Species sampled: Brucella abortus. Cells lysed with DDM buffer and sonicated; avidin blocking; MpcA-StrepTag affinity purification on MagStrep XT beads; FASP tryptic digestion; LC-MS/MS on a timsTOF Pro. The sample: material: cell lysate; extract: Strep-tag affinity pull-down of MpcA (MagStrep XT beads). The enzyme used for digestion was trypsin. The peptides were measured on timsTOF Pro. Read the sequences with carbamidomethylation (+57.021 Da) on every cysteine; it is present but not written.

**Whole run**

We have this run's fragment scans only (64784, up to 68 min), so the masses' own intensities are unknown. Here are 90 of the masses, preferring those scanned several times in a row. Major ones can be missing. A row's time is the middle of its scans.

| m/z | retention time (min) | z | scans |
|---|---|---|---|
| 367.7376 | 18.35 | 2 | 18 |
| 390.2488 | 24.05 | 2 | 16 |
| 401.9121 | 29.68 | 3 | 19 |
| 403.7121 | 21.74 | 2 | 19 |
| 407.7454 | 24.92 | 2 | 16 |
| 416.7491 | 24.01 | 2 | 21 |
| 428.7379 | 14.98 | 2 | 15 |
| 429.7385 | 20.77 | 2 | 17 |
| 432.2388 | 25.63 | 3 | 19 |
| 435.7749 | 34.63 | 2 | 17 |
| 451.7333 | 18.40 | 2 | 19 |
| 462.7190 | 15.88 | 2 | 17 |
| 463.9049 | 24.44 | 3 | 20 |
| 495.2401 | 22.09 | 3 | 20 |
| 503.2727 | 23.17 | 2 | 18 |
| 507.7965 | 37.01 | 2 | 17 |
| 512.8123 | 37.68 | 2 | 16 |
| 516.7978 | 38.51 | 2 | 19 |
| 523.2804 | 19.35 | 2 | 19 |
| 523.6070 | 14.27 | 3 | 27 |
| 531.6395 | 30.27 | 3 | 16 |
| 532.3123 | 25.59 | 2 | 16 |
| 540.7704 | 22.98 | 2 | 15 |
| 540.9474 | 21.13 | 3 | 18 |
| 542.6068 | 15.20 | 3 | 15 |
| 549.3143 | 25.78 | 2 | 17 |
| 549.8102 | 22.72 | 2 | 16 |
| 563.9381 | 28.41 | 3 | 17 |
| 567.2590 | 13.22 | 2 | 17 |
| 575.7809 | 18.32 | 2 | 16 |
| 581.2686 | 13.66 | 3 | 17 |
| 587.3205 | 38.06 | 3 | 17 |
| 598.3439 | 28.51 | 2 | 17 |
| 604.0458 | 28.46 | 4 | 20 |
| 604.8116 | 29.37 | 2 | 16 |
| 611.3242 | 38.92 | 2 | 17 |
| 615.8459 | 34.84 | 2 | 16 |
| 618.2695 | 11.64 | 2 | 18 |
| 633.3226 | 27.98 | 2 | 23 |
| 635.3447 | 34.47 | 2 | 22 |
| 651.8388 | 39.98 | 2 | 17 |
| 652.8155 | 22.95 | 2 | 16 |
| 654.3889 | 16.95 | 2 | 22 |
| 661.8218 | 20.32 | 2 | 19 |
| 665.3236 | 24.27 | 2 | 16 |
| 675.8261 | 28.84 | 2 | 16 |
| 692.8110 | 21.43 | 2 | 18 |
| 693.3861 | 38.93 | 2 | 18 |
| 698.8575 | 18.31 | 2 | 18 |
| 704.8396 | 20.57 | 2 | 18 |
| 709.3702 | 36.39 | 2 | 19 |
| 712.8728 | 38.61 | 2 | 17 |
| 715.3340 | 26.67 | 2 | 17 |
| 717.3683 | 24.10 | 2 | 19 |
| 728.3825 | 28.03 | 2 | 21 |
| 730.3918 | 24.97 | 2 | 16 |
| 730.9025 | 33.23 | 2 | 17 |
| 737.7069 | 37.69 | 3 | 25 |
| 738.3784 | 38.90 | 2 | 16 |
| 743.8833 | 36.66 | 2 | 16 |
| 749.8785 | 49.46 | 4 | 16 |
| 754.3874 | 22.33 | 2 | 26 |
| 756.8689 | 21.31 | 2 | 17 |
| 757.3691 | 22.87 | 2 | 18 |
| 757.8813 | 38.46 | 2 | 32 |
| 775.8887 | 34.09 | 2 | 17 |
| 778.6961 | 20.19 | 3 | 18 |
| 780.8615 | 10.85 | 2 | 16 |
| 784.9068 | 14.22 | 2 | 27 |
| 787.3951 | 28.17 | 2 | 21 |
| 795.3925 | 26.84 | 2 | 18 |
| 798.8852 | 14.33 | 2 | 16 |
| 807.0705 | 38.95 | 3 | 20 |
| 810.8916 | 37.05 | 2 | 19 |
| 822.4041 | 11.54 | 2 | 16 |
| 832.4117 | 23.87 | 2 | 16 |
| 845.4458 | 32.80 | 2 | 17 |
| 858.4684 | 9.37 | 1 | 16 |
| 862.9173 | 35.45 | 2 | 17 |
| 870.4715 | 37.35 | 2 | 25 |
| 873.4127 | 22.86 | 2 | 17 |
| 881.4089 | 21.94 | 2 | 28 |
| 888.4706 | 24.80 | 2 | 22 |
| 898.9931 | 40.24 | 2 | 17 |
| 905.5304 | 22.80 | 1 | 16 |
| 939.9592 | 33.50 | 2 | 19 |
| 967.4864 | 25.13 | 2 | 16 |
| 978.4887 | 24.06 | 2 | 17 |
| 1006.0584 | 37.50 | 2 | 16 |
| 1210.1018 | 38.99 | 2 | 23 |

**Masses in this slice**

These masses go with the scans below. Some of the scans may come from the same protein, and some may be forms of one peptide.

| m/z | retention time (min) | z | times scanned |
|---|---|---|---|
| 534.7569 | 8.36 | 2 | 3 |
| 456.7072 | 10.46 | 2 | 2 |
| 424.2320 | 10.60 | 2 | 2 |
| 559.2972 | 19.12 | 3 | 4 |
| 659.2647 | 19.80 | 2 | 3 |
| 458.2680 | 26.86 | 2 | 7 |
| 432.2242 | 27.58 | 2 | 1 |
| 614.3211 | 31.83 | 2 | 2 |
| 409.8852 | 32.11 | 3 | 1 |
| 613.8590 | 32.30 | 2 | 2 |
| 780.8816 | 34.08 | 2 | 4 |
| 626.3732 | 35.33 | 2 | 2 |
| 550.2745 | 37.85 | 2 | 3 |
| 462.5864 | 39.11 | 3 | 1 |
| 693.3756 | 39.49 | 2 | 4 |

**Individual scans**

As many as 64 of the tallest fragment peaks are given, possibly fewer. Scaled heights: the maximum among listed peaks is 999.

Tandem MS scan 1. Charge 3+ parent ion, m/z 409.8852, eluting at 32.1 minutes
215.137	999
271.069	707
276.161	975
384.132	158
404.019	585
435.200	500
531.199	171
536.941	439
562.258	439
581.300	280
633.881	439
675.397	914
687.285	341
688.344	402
Peptide: TLGFDIDYRK (prob. 60%); alternatively anything else (prob. 40%)
Source protein: NYN domain-containing protein (BruAb1_0666, Q57E93), if the peptide is right
Assigned peaks:
215.137	999	b2
271.069	707	n/a
276.161	975	n/a
384.132	158	n/a
404.019	585	n/a
435.200	500	n/a
531.199	171	n/a
536.941	439	n/a
562.258	439	n/a
581.300	280	y4
633.881	439	n/a
675.397	914	n/a
687.285	341	n/a
688.344	402	n/a

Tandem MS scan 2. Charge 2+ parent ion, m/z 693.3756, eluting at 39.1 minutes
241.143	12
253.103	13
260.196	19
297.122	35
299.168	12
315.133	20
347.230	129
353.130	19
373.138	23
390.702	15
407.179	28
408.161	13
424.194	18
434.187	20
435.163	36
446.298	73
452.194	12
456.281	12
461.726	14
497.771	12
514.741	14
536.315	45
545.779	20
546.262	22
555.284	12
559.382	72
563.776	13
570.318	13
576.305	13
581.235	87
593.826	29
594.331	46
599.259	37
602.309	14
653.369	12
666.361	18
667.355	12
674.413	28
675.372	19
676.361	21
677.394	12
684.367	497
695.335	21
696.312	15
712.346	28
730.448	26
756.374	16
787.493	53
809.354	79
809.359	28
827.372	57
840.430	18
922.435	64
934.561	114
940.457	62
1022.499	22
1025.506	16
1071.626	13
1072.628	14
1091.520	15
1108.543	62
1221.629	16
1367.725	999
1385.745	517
Peptide: QADHFIDLVSLK (prob. 99%)
Source protein: NYN domain-containing protein (BruAb1_0666, Q57E93)
Assigned peaks:
241.143	12	n/a
253.103	13	n/a
260.196	19	y2
297.122	35	b3-H2O
299.168	12	n/a
315.133	20	b3
347.230	129	y3
353.130	19	n/a
373.138	23	n/a
390.702	15	n/a
407.179	28	n/a
408.161	13	n/a
424.194	18	a4
434.187	20	n/a
435.163	36	b4-NH3
446.298	73	y4
452.194	12	b4
456.281	12	n/a
461.726	14	b8-H2O 2+
497.771	12	n/a
514.741	14	n/a
536.315	45	y9 2+
545.779	20	n/a
546.262	22	n/a
555.284	12	n/a
559.382	72	y5
563.776	13	b10 2+
570.318	13	n/a
576.305	13	n/a
581.235	87	n/a
593.826	29	y10 2+
594.331	46	n/a
599.259	37	b5
602.309	14	n/a
653.369	12	n/a
666.361	18	n/a
667.355	12	n/a
674.413	28	y6
675.372	19	n/a
676.361	21	n/a
677.394	12	n/a
684.367	497	prec-H2O 2+
695.335	21	n/a
696.312	15	n/a
712.346	28	b6
730.448	26	n/a
756.374	16	n/a
787.493	53	y7
809.354	79	n/a
809.359	28	b7-H2O
827.372	57	b7
840.430	18	n/a
922.435	64	b8-H2O
934.561	114	y8
940.457	62	b8
1022.499	22	b9-NH3
1025.506	16	n/a
1071.626	13	y9
1072.628	14	y9 isotope
1091.520	15	n/a
1108.543	62	b10-H2O
1221.629	16	b11-H2O
1367.725	999	n/a
1385.745	517	prec

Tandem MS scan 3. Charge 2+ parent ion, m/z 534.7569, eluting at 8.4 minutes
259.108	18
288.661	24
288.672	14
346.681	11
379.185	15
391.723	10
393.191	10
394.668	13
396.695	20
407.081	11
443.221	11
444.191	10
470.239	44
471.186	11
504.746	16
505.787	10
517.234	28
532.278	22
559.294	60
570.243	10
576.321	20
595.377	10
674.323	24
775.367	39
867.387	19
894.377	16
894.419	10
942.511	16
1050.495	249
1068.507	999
Peptide: EFTDSTGRR (prob. 90%)
Source protein: NYN domain-containing protein (BruAb1_0666, Q57E93)
Assigned peaks:
259.108	18	b2-H2O
288.661	24	y5 2+
288.672	14	n/a
346.681	11	n/a
379.185	15	n/a
391.723	10	n/a
393.191	10	n/a
394.668	13	n/a
396.695	20	y7 2+
407.081	11	n/a
443.221	11	n/a
444.191	10	n/a
470.239	44	y8 2+
471.186	11	n/a
504.746	16	n/a
505.787	10	n/a
517.234	28	n/a
532.278	22	n/a
559.294	60	y5-NH3
570.243	10	n/a
576.321	20	y5
595.377	10	n/a
674.323	24	y6-NH3
775.367	39	y7-NH3
867.387	19	n/a
894.377	16	n/a
894.419	10	n/a
942.511	16	n/a
1050.495	249	n/a
1068.507	999	prec

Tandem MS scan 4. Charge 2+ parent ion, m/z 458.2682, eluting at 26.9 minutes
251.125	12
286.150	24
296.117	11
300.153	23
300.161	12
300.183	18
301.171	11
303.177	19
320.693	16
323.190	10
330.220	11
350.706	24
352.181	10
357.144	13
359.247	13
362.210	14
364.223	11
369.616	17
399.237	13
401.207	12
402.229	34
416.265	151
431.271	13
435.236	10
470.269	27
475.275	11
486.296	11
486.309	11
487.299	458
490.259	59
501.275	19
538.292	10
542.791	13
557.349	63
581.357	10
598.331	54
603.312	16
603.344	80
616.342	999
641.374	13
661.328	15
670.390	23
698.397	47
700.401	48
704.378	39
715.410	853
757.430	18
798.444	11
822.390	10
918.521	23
Peptide: SLVEALQR (prob. 99%)
Source protein: NYN domain-containing protein (BruAb1_0666, Q57E93)
Assigned peaks:
251.125	12	n/a
286.150	24	y2-NH3
296.117	11	n/a
300.153	23	int(VEA)
300.161	12	y5-NH3 2+
300.183	18	n/a
301.171	11	n/a
303.177	19	y2
320.693	16	n/a
323.190	10	n/a
330.220	11	n/a
350.706	24	n/a
352.181	10	n/a
357.144	13	n/a
359.247	13	n/a
362.210	14	n/a
364.223	11	n/a
369.616	17	n/a
399.237	13	y3-NH3
401.207	12	n/a
402.229	34	n/a
416.265	151	y3
431.271	13	n/a
435.236	10	n/a
470.269	27	y4-NH3
475.275	11	n/a
486.296	11	n/a
486.309	11	n/a
487.299	458	y4
490.259	59	n/a
501.275	19	n/a
538.292	10	n/a
542.791	13	n/a
557.349	63	n/a
581.357	10	n/a
598.331	54	y5-H2O
603.312	16	n/a
603.344	80	n/a
616.342	999	y5
641.374	13	n/a
661.328	15	n/a
670.390	23	n/a
698.397	47	n/a
700.401	48	n/a
704.378	39	n/a
715.410	853	y6
757.430	18	n/a
798.444	11	n/a
822.390	10	n/a
918.521	23	n/a

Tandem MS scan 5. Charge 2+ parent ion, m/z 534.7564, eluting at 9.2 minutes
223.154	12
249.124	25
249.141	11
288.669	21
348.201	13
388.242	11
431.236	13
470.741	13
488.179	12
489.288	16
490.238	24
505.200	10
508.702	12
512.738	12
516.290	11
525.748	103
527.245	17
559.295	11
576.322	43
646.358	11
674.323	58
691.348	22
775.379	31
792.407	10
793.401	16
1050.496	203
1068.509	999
Peptide: EFTDSTGRR (prob. 99%)
Source protein: NYN domain-containing protein (BruAb1_0666, Q57E93)
Assigned peaks:
223.154	12	n/a
249.124	25	a2
249.141	11	n/a
288.669	21	y5 2+
348.201	13	n/a
388.242	11	y3
431.236	13	n/a
470.741	13	n/a
488.179	12	n/a
489.288	16	y4
490.238	24	n/a
505.200	10	n/a
508.702	12	n/a
512.738	12	n/a
516.290	11	n/a
525.748	103	prec-H2O 2+
527.245	17	n/a
559.295	11	y5-NH3
576.322	43	y5
646.358	11	n/a
674.323	58	y6-NH3
691.348	22	y6
775.379	31	y7-NH3
792.407	10	y7
793.401	16	n/a
1050.496	203	n/a
1068.509	999	prec

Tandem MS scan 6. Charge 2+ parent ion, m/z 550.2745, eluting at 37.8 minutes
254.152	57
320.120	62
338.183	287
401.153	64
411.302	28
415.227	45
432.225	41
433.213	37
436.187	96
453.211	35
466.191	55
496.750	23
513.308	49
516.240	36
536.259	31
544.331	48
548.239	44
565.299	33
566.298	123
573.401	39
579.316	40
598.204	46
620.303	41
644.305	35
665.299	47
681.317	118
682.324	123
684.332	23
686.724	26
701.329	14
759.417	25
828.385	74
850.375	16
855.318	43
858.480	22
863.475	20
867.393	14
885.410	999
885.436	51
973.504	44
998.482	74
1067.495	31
Peptide: TLGFDIDYR (prob. 99%)
Source protein: NYN domain-containing protein (BruAb1_0666, Q57E93)
Assigned peaks:
254.152	57	b3-H2O
320.120	62	n/a
338.183	287	y2
401.153	64	n/a
411.302	28	n/a
415.227	45	n/a
432.225	41	n/a
433.213	37	n/a
436.187	96	y3-NH3
453.211	35	y3
466.191	55	n/a
496.750	23	n/a
513.308	49	n/a
516.240	36	b5-H2O
536.259	31	n/a
544.331	48	n/a
548.239	44	n/a
565.299	33	n/a
566.298	123	y4
573.401	39	n/a
579.316	40	n/a
598.204	46	n/a
620.303	41	n/a
644.305	35	n/a
665.299	47	n/a
681.317	118	y5
682.324	123	n/a
684.332	23	n/a
686.724	26	n/a
701.329	14	n/a
759.417	25	n/a
828.385	74	y6
850.375	16	n/a
855.318	43	n/a
858.480	22	n/a
863.475	20	n/a
867.393	14	y7-H2O
885.410	999	y7
885.436	51	n/a
973.504	44	n/a
998.482	74	y8
1067.495	31	n/a

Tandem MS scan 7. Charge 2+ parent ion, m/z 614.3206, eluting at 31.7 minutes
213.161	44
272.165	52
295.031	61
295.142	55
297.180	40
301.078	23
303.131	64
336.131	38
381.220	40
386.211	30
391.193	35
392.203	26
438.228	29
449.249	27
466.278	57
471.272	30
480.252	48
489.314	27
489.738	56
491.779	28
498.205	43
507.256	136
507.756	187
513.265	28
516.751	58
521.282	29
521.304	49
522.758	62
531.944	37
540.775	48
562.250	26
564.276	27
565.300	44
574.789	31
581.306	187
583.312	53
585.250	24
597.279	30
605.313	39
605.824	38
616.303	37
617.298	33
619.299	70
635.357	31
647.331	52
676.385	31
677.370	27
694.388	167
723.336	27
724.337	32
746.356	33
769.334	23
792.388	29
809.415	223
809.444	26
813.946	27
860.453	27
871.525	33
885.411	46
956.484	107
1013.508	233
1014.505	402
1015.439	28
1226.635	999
Against scan 6, this peptide measures about 128.09 Da heavier. Moved by the same mass: scan 6's y2 to 466.28 (y3 here), y3 to 581.31 (y4 here), y4 to 694.39 (y5 here), y5 to 809.42 (y6 here), y6 to 956.48 (y7 here).
Peptide: TLGFDIDYRK (prob. 99%)
Source protein: NYN domain-containing protein (BruAb1_0666, Q57E93)
Assigned peaks:
213.161	44	n/a
272.165	52	n/a
295.031	61	n/a
295.142	55	n/a
297.180	40	n/a
301.078	23	n/a
303.131	64	n/a
336.131	38	n/a
381.220	40	n/a
386.211	30	n/a
391.193	35	n/a
392.203	26	n/a
438.228	29	n/a
449.249	27	y3-NH3
466.278	57	y3
471.272	30	n/a
480.252	48	n/a
489.314	27	n/a
489.738	56	n/a
491.779	28	n/a
498.205	43	n/a
507.256	136	y8 2+
507.756	187	n/a
513.265	28	n/a
516.751	58	n/a
521.282	29	n/a
521.304	49	n/a
522.758	62	n/a
531.944	37	n/a
540.775	48	n/a
562.250	26	n/a
564.276	27	y4-NH3
565.300	44	n/a
574.789	31	n/a
581.306	187	y4
583.312	53	n/a
585.250	24	n/a
597.279	30	n/a
605.313	39	prec-H2O 2+
605.824	38	n/a
616.303	37	n/a
617.298	33	n/a
619.299	70	n/a
635.357	31	n/a
647.331	52	n/a
676.385	31	y5-H2O
677.370	27	n/a
694.388	167	y5
723.336	27	n/a
724.337	32	n/a
746.356	33	n/a
769.334	23	n/a
792.388	29	y6-NH3
809.415	223	y6
809.444	26	n/a
813.946	27	n/a
860.453	27	n/a
871.525	33	n/a
885.411	46	n/a
956.484	107	y7
1013.508	233	y8
1014.505	402	n/a
1015.439	28	n/a
1226.635	999	n/a

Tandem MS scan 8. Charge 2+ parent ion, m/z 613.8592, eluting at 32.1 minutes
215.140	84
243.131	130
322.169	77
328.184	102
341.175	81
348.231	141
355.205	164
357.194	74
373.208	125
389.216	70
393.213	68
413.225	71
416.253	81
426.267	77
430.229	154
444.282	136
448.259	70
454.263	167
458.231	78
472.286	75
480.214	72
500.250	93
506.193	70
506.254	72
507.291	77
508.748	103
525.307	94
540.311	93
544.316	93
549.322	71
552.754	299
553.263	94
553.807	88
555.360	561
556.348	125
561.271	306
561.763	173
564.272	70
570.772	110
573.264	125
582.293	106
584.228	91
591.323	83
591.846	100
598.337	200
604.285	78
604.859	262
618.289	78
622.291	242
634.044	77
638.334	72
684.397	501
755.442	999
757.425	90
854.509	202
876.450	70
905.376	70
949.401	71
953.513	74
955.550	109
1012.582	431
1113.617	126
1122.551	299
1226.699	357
Peptide: LTGTVAEPILGR (prob. 99%)
Source protein: Phosphoserine phosphatase (serB, Q57CB6)
Assigned peaks:
215.140	84	b2
243.131	130	n/a
322.169	77	n/a
328.184	102	n/a
341.175	81	n/a
348.231	141	n/a
355.205	164	n/a
357.194	74	n/a
373.208	125	b4
389.216	70	n/a
393.213	68	n/a
413.225	71	n/a
416.253	81	n/a
426.267	77	n/a
430.229	154	n/a
444.282	136	n/a
448.259	70	n/a
454.263	167	b5-H2O
458.231	78	n/a
472.286	75	n/a
480.214	72	n/a
500.250	93	n/a
506.193	70	n/a
506.254	72	n/a
507.291	77	n/a
508.748	103	n/a
525.307	94	b6-H2O
540.311	93	n/a
544.316	93	n/a
549.322	71	n/a
552.754	299	n/a
553.263	94	n/a
553.807	88	n/a
555.360	561	y5
556.348	125	n/a
561.271	306	n/a
561.763	173	n/a
564.272	70	n/a
570.772	110	n/a
573.264	125	n/a
582.293	106	n/a
584.228	91	n/a
591.323	83	n/a
591.846	100	n/a
598.337	200	n/a
604.285	78	n/a
604.859	262	prec-H2O 2+
618.289	78	n/a
622.291	242	n/a
634.044	77	n/a
638.334	72	n/a
684.397	501	y6
755.442	999	y7
757.425	90	n/a
854.509	202	y8
876.450	70	n/a
905.376	70	n/a
949.401	71	n/a
953.513	74	n/a
955.550	109	y9
1012.582	431	y10
1113.617	126	y11
1122.551	299	n/a
1226.699	357	n/a

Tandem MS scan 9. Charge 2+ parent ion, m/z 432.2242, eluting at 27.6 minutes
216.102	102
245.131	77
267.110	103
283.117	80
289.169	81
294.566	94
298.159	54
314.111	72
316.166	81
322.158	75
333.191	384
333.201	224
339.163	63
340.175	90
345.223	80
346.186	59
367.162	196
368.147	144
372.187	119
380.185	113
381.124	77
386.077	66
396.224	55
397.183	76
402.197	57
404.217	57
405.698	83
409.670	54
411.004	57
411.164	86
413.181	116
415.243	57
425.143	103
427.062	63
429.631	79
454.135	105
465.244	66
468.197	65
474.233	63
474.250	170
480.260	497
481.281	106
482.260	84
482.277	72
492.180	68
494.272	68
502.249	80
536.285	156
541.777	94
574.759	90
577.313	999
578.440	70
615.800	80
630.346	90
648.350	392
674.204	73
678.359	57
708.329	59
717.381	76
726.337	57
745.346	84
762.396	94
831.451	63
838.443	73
Peptide: TNAPFWK (prob. 99%)
Source protein: Molybdopterin synthase catalytic subunit (moaE, Q57E44)
Assigned peaks:
216.102	102	n/a
245.131	77	n/a
267.110	103	n/a
283.117	80	n/a
289.169	81	n/a
294.566	94	n/a
298.159	54	n/a
314.111	72	n/a
316.166	81	y2-NH3
322.158	75	n/a
333.191	384	y2
333.201	224	n/a
339.163	63	n/a
340.175	90	n/a
345.223	80	n/a
346.186	59	n/a
367.162	196	b4-NH3
368.147	144	n/a
372.187	119	n/a
380.185	113	n/a
381.124	77	n/a
386.077	66	n/a
396.224	55	n/a
397.183	76	n/a
402.197	57	n/a
404.217	57	n/a
405.698	83	n/a
409.670	54	n/a
411.004	57	n/a
411.164	86	n/a
413.181	116	n/a
415.243	57	n/a
425.143	103	n/a
427.062	63	n/a
429.631	79	n/a
454.135	105	n/a
465.244	66	n/a
468.197	65	n/a
474.233	63	n/a
474.250	170	n/a
480.260	497	y3
481.281	106	n/a
482.260	84	n/a
482.277	72	n/a
492.180	68	n/a
494.272	68	n/a
502.249	80	n/a
536.285	156	n/a
541.777	94	n/a
574.759	90	n/a
577.313	999	y4
578.440	70	n/a
615.800	80	n/a
630.346	90	n/a
648.350	392	y5
674.204	73	n/a
678.359	57	n/a
708.329	59	n/a
717.381	76	n/a
726.337	57	n/a
745.346	84	n/a
762.396	94	y6
831.451	63	n/a
838.443	73	n/a

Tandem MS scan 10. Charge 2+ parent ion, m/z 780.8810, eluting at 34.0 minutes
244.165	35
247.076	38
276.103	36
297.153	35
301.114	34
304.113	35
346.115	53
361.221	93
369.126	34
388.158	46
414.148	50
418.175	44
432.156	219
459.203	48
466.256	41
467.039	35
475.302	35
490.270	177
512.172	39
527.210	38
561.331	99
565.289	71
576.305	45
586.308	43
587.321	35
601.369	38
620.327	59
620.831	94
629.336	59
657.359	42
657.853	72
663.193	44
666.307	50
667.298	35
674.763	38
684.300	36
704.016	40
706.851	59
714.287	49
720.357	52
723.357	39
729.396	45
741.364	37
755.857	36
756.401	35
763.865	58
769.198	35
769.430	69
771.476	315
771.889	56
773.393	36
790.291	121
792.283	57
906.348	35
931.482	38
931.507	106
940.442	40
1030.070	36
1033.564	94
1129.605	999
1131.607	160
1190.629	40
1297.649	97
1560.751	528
Peptide: MDGQPTCPLSISVR (prob. 99%)
Source protein: Molybdopterin synthase catalytic subunit (moaE, Q57E44)
Assigned peaks:
244.165	35	n/a
247.076	38	b2
276.103	36	a3
297.153	35	n/a
301.114	34	int(DGQ)
304.113	35	n/a
346.115	53	n/a
361.221	93	y3
369.126	34	n/a
388.158	46	n/a
414.148	50	b4-H2O
418.175	44	n/a
432.156	219	b4
459.203	48	n/a
466.256	41	y8 2+
467.039	35	n/a
475.302	35	n/a
490.270	177	n/a
512.172	39	n/a
527.210	38	n/a
561.331	99	y5
565.289	71	n/a
576.305	45	n/a
586.308	43	n/a
587.321	35	n/a
601.369	38	n/a
620.327	59	y11-H2O 2+
620.831	94	y11-NH3 2+
629.336	59	y11 2+
657.359	42	n/a
657.853	72	y12 2+
663.193	44	n/a
666.307	50	n/a
667.298	35	n/a
674.763	38	n/a
684.300	36	n/a
704.016	40	n/a
706.851	59	y13-NH3 2+
714.287	49	n/a
720.357	52	n/a
723.357	39	n/a
729.396	45	n/a
741.364	37	n/a
755.857	36	n/a
756.401	35	n/a
763.865	58	n/a
769.198	35	n/a
769.430	69	n/a
771.476	315	y7
771.889	56	n/a
773.393	36	n/a
790.291	121	b7
792.283	57	n/a
906.348	35	n/a
931.482	38	n/a
931.507	106	y8
940.442	40	n/a
1030.070	36	n/a
1033.564	94	n/a
1129.605	999	y10
1131.607	160	n/a
1190.629	40	n/a
1297.649	97	y12-NH3
1560.751	528	prec

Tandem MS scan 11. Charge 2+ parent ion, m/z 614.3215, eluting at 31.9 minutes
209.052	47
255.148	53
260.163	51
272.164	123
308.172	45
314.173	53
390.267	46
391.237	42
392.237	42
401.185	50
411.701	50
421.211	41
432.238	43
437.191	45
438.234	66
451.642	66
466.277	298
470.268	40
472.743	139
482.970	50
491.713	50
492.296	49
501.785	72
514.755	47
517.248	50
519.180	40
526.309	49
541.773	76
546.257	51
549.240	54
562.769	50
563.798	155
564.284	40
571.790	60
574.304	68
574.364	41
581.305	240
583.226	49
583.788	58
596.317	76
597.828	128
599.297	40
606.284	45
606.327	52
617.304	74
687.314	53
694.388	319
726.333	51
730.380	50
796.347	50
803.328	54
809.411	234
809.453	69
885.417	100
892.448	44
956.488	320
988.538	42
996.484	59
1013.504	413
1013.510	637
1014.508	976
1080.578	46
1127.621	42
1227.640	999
Same precursor as scan 7 and at about the same time. Shared peaks include that scan's y3, y4, y5, y6, y7 and y8.
Peptide: TLGFDIDYRK (prob. 99%)
Source protein: NYN domain-containing protein (BruAb1_0666, Q57E93)
Assigned peaks:
209.052	47	n/a
255.148	53	n/a
260.163	51	n/a
272.164	123	b3
308.172	45	n/a
314.173	53	n/a
390.267	46	n/a
391.237	42	n/a
392.237	42	n/a
401.185	50	n/a
411.701	50	n/a
421.211	41	n/a
432.238	43	n/a
437.191	45	n/a
438.234	66	n/a
451.642	66	n/a
466.277	298	y3
470.268	40	n/a
472.743	139	n/a
482.970	50	n/a
491.713	50	n/a
492.296	49	n/a
501.785	72	n/a
514.755	47	n/a
517.248	50	n/a
519.180	40	n/a
526.309	49	n/a
541.773	76	n/a
546.257	51	n/a
549.240	54	n/a
562.769	50	n/a
563.798	155	y9 2+
564.284	40	y4-NH3
571.790	60	n/a
574.304	68	n/a
574.364	41	n/a
581.305	240	y4
583.226	49	n/a
583.788	58	n/a
596.317	76	n/a
597.828	128	n/a
599.297	40	n/a
606.284	45	n/a
606.327	52	n/a
617.304	74	n/a
687.314	53	n/a
694.388	319	y5
726.333	51	n/a
730.380	50	n/a
796.347	50	n/a
803.328	54	n/a
809.411	234	y6
809.453	69	n/a
885.417	100	n/a
892.448	44	n/a
956.488	320	y7
988.538	42	n/a
996.484	59	y8-NH3
1013.504	413	y8
1013.510	637	n/a
1014.508	976	n/a
1080.578	46	n/a
1127.621	42	n/a
1227.640	999	prec

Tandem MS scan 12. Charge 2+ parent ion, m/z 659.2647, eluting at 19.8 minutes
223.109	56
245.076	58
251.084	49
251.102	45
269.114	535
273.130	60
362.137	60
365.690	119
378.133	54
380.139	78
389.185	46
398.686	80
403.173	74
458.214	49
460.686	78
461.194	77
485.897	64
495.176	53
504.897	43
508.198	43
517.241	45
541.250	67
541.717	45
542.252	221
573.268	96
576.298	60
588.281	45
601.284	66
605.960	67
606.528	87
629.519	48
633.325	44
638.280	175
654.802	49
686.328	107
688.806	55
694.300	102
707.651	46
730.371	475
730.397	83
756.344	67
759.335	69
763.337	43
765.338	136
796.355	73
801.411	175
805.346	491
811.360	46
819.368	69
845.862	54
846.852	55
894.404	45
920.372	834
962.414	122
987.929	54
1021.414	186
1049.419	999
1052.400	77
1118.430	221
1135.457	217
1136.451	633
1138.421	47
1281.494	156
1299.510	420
Peptide: RQEEDFDESY (prob. 90%)
Source protein: NYN domain-containing protein (BruAb1_0666, Q57E93)
Assigned peaks:
223.109	56	n/a
245.076	58	int(ED)
251.084	49	n/a
251.102	45	y2-H2O
269.114	535	y2
273.130	60	n/a
362.137	60	n/a
365.690	119	n/a
378.133	54	n/a
380.139	78	y3-H2O
389.185	46	n/a
398.686	80	n/a
403.173	74	b6 2+
458.214	49	n/a
460.686	78	b7 2+
461.194	77	n/a
485.897	64	n/a
495.176	53	y4-H2O
504.897	43	n/a
508.198	43	n/a
517.241	45	n/a
541.250	67	n/a
541.717	45	n/a
542.252	221	n/a
573.268	96	n/a
576.298	60	n/a
588.281	45	n/a
601.284	66	n/a
605.960	67	n/a
606.528	87	n/a
629.519	48	n/a
633.325	44	n/a
638.280	175	n/a
654.802	49	n/a
686.328	107	n/a
688.806	55	n/a
694.300	102	n/a
707.651	46	n/a
730.371	475	n/a
730.397	83	n/a
756.344	67	n/a
759.335	69	n/a
763.337	43	n/a
765.338	136	n/a
796.355	73	n/a
801.411	175	n/a
805.346	491	b6
811.360	46	n/a
819.368	69	n/a
845.862	54	n/a
846.852	55	n/a
894.404	45	n/a
920.372	834	b7
962.414	122	n/a
987.929	54	n/a
1021.414	186	a8
1049.419	999	b8
1052.400	77	n/a
1118.430	221	b9-H2O
1135.457	217	n/a
1136.451	633	b9
1138.421	47	n/a
1281.494	156	n/a
1299.510	420	n/a

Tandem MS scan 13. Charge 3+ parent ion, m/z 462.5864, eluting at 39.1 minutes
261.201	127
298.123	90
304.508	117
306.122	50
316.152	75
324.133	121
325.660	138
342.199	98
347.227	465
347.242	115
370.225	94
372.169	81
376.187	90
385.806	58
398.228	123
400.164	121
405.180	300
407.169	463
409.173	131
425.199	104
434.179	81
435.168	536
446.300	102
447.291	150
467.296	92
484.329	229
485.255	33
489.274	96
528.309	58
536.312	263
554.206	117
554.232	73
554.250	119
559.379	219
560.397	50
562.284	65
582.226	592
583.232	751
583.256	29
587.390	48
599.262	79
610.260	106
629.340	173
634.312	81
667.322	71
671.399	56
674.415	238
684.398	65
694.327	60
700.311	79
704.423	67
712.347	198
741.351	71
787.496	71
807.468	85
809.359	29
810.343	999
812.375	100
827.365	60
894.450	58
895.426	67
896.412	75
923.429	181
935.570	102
The same neutral mass as scan 2, at another charge and at about the same time. The peaks in common include that scan's b6, b7, y3, y4, y5, y6, y7 and y9 2+.
Peptide: QADHFIDLVSLK (prob. 99%)
Source protein: NYN domain-containing protein (BruAb1_0666, Q57E93)
Assigned peaks:
261.201	127	n/a
298.123	90	n/a
304.508	117	n/a
306.122	50	n/a
316.152	75	n/a
324.133	121	int(ADH)
325.660	138	n/a
342.199	98	n/a
347.227	465	y3
347.242	115	n/a
370.225	94	n/a
372.169	81	n/a
376.187	90	int(FID)
385.806	58	n/a
398.228	123	n/a
400.164	121	int(DHF)
405.180	300	b7-H2O 2+
407.169	463	n/a
409.173	131	n/a
425.199	104	n/a
434.179	81	b4-H2O
435.168	536	b4-NH3
446.300	102	y4
447.291	150	n/a
467.296	92	n/a
484.329	229	n/a
485.255	33	n/a
489.274	96	int(FIDL)
528.309	58	n/a
536.312	263	y9 2+
554.206	117	n/a
554.232	73	n/a
554.250	119	n/a
559.379	219	y5
560.397	50	n/a
562.284	65	n/a
582.226	592	b5-NH3
583.232	751	n/a
583.256	29	n/a
587.390	48	n/a
599.262	79	b5
610.260	106	n/a
629.340	173	y11 2+
634.312	81	n/a
667.322	71	n/a
671.399	56	n/a
674.415	238	y6
684.398	65	n/a
694.327	60	b6-H2O
700.311	79	n/a
704.423	67	n/a
712.347	198	b6
741.351	71	n/a
787.496	71	y7
807.468	85	n/a
809.359	29	b7-H2O
810.343	999	b7-NH3
812.375	100	n/a
827.365	60	b7
894.450	58	n/a
895.426	67	n/a
896.412	75	n/a
923.429	181	b8-NH3
935.570	102	n/a

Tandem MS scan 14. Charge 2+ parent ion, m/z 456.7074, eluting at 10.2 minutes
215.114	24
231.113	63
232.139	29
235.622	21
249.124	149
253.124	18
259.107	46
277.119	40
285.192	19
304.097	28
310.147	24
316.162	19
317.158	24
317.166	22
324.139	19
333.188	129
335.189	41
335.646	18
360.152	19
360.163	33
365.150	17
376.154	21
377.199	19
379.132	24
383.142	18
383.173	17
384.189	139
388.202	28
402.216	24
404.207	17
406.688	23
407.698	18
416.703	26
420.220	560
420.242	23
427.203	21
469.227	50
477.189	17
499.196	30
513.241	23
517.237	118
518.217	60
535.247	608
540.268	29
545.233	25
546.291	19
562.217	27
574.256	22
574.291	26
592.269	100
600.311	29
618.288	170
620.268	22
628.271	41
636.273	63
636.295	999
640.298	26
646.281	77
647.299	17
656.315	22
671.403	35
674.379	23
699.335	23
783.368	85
Relative to scan 5, the neutral mass is about 156.10 Da lighter. Shifted by that mass: that scan's y3 to 232.14 (y2 here), y4 to 333.19 (y3 here), y5 to 420.22 (y4 here), y6 to 535.25 (y5 here), y7 to 636.30 (y6 here).
Peptide: EFTDSTGR (prob. 99%)
Source protein: NYN domain-containing protein (BruAb1_0666, Q57E93)
Assigned peaks:
215.114	24	y2-NH3
231.113	63	n/a
232.139	29	y2
235.622	21	n/a
249.124	149	a2
253.124	18	n/a
259.107	46	b2-H2O
277.119	40	b2
285.192	19	n/a
304.097	28	n/a
310.147	24	n/a
316.162	19	y3-NH3
317.158	24	n/a
317.166	22	n/a
324.139	19	n/a
333.188	129	y3
335.189	41	n/a
335.646	18	n/a
360.152	19	b3-H2O
360.163	33	n/a
365.150	17	n/a
376.154	21	n/a
377.199	19	n/a
379.132	24	n/a
383.142	18	n/a
383.173	17	n/a
384.189	139	n/a
388.202	28	n/a
402.216	24	n/a
404.207	17	n/a
406.688	23	n/a
407.698	18	n/a
416.703	26	n/a
420.220	560	y4
420.242	23	n/a
427.203	21	n/a
469.227	50	n/a
477.189	17	n/a
499.196	30	n/a
513.241	23	n/a
517.237	118	y5-H2O
518.217	60	y5-NH3
535.247	608	y5
540.268	29	n/a
545.233	25	n/a
546.291	19	n/a
562.217	27	b5-H2O
574.256	22	n/a
574.291	26	n/a
592.269	100	n/a
600.311	29	n/a
618.288	170	y6-H2O
620.268	22	n/a
628.271	41	n/a
636.273	63	n/a
636.295	999	y6
640.298	26	n/a
646.281	77	n/a
647.299	17	n/a
656.315	22	n/a
671.403	35	n/a
674.379	23	n/a
699.335	23	n/a
783.368	85	y7

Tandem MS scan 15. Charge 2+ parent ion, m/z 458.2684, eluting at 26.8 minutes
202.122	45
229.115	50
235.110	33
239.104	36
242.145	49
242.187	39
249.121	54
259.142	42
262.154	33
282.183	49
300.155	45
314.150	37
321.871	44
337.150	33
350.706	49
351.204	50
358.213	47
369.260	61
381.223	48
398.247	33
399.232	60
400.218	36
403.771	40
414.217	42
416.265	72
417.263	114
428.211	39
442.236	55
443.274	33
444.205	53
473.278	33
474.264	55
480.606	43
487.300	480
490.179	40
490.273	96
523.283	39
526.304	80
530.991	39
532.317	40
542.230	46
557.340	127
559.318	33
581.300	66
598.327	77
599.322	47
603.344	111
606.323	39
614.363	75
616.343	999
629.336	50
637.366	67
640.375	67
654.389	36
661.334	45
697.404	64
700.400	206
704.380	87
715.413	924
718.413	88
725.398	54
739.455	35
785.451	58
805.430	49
The same precursor as scan 4 and at about the same time. Shared peaks include scan 4's y3, y4, y5 and y6.
Peptide: SLVEALQR (prob. 99%)
Source protein: NYN domain-containing protein (BruAb1_0666, Q57E93)
Assigned peaks:
202.122	45	n/a
229.115	50	n/a
235.110	33	n/a
239.104	36	n/a
242.145	49	n/a
242.187	39	n/a
249.121	54	n/a
259.142	42	n/a
262.154	33	n/a
282.183	49	b3-H2O
300.155	45	int(VEA)
314.150	37	n/a
321.871	44	n/a
337.150	33	n/a
350.706	49	n/a
351.204	50	n/a
358.213	47	y6 2+
369.260	61	n/a
381.223	48	n/a
398.247	33	n/a
399.232	60	y3-NH3
400.218	36	n/a
403.771	40	n/a
414.217	42	n/a
416.265	72	y3
417.263	114	n/a
428.211	39	n/a
442.236	55	n/a
443.274	33	n/a
444.205	53	n/a
473.278	33	n/a
474.264	55	n/a
480.606	43	n/a
487.300	480	y4
490.179	40	n/a
490.273	96	n/a
523.283	39	n/a
526.304	80	n/a
530.991	39	n/a
532.317	40	n/a
542.230	46	n/a
557.340	127	n/a
559.318	33	n/a
581.300	66	n/a
598.327	77	y5-H2O
599.322	47	y5-NH3
603.344	111	n/a
606.323	39	n/a
614.363	75	n/a
616.343	999	y5
629.336	50	n/a
637.366	67	n/a
640.375	67	n/a
654.389	36	n/a
661.334	45	n/a
697.404	64	y6-H2O
700.400	206	n/a
704.380	87	n/a
715.413	924	y6
718.413	88	n/a
725.398	54	n/a
739.455	35	n/a
785.451	58	n/a
805.430	49	n/a

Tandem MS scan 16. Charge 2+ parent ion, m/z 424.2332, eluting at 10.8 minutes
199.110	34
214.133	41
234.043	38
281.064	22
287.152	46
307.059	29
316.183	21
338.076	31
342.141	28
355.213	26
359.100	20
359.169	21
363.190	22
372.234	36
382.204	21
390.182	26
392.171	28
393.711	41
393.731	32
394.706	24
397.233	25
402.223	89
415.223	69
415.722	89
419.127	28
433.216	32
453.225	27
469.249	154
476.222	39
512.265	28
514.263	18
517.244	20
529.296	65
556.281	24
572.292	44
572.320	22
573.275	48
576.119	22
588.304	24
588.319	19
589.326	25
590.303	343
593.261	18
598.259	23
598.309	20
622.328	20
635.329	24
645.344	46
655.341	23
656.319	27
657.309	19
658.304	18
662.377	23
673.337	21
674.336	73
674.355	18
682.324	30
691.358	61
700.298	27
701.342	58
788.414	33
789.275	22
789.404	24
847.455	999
Peptide: unknown

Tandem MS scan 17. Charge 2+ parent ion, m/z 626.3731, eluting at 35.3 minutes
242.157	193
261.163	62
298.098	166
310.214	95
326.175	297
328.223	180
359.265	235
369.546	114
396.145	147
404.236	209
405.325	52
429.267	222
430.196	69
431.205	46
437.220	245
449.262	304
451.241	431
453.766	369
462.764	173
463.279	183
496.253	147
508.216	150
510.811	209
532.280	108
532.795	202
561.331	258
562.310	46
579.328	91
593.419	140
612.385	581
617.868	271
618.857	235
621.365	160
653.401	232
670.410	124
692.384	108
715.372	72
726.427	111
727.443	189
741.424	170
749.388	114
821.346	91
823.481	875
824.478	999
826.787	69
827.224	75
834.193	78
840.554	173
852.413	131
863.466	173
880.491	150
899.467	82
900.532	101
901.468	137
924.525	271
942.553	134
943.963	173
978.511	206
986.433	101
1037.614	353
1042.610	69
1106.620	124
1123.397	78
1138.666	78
Peptide: ITLTPGGPQLVR (prob. 99%)
Source protein: Phosphoserine phosphatase (serB, Q57CB6)
Assigned peaks:
242.157	193	n/a
261.163	62	n/a
298.098	166	n/a
310.214	95	b3-H2O
326.175	297	n/a
328.223	180	b3
359.265	235	n/a
369.546	114	n/a
396.145	147	n/a
404.236	209	n/a
405.325	52	n/a
429.267	222	b4
430.196	69	n/a
431.205	46	n/a
437.220	245	n/a
449.262	304	n/a
451.241	431	n/a
453.766	369	y9-H2O 2+
462.764	173	y9 2+
463.279	183	n/a
496.253	147	n/a
508.216	150	n/a
510.811	209	n/a
532.280	108	n/a
532.795	202	n/a
561.331	258	n/a
562.310	46	n/a
579.328	91	n/a
593.419	140	n/a
612.385	581	y5
617.868	271	prec-NH3 2+
618.857	235	n/a
621.365	160	n/a
653.401	232	n/a
670.410	124	n/a
692.384	108	n/a
715.372	72	n/a
726.427	111	y7
727.443	189	n/a
741.424	170	n/a
749.388	114	n/a
821.346	91	n/a
823.481	875	y8
824.478	999	n/a
826.787	69	n/a
827.224	75	n/a
834.193	78	n/a
840.554	173	n/a
852.413	131	n/a
863.466	173	n/a
880.491	150	n/a
899.467	82	n/a
900.532	101	n/a
901.468	137	n/a
924.525	271	y9
942.553	134	n/a
943.963	173	n/a
978.511	206	n/a
986.433	101	n/a
1037.614	353	y10
1042.610	69	n/a
1106.620	124	n/a
1123.397	78	n/a
1138.666	78	y11

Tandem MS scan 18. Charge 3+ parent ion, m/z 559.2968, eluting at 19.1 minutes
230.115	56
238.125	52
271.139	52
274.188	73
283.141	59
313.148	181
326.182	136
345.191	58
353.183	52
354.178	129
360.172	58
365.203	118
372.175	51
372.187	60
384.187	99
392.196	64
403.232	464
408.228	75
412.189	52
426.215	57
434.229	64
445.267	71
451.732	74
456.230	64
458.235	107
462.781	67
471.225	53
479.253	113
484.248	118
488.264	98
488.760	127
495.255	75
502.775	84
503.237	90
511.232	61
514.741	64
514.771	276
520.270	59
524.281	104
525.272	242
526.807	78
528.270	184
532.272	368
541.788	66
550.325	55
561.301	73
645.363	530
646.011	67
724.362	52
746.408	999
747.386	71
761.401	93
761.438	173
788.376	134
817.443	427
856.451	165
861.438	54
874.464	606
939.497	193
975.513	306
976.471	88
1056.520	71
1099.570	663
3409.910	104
Peptide: unknown

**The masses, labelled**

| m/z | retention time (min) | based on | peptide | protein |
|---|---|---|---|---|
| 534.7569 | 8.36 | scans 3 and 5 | EFTDSTGRR | NYN domain-containing protein (Q57E93) |
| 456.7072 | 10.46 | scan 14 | EFTDSTGR | NYN domain-containing protein (Q57E93) |
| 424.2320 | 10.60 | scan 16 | unknown | - |
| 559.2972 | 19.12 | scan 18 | unknown | - |
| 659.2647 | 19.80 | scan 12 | RQEEDFDESY | NYN domain-containing protein (Q57E93) |
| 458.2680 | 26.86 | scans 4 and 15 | SLVEALQR | NYN domain-containing protein (Q57E93) |
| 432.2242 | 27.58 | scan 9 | TNAPFWK | moaE |
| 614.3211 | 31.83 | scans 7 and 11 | TLGFDIDYRK | NYN domain-containing protein (Q57E93) |
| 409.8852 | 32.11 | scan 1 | TLGFDIDYRK (uncertain) | NYN domain-containing protein (Q57E93), if the peptide is right |
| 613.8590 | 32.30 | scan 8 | LTGTVAEPILGR | serB |
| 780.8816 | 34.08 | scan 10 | MDGQPTCPLSISVR | moaE |
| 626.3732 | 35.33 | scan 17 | ITLTPGGPQLVR | serB |
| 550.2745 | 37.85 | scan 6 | TLGFDIDYR | NYN domain-containing protein (Q57E93) |
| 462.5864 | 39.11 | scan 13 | QADHFIDLVSLK | NYN domain-containing protein (Q57E93) |
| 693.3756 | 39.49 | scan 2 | QADHFIDLVSLK | NYN domain-containing protein (Q57E93) |

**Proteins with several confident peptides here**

- Scans 2, 3, 4, 5, 6, 7, 11, 12, 13, 14 and 15: 7 peptides of NYN domain-containing protein (BruAb1_0666, Q57E93). These scans cover residues 23-32, 82-90, 125-132, 157-168 and 182-191 of its 191 residues. Scan 1 may belong here too.
- Scans 8 and 17: 2 peptides of Phosphoserine phosphatase (serB, Q57CB6). These scans cover residues 93-104 and 148-159 of its 237 residues.
- Scans 9 and 10: 2 peptides of Molybdopterin synthase catalytic subunit (moaE, Q57E44). These scans cover residues 1-14 and 124-130 of its 163 residues.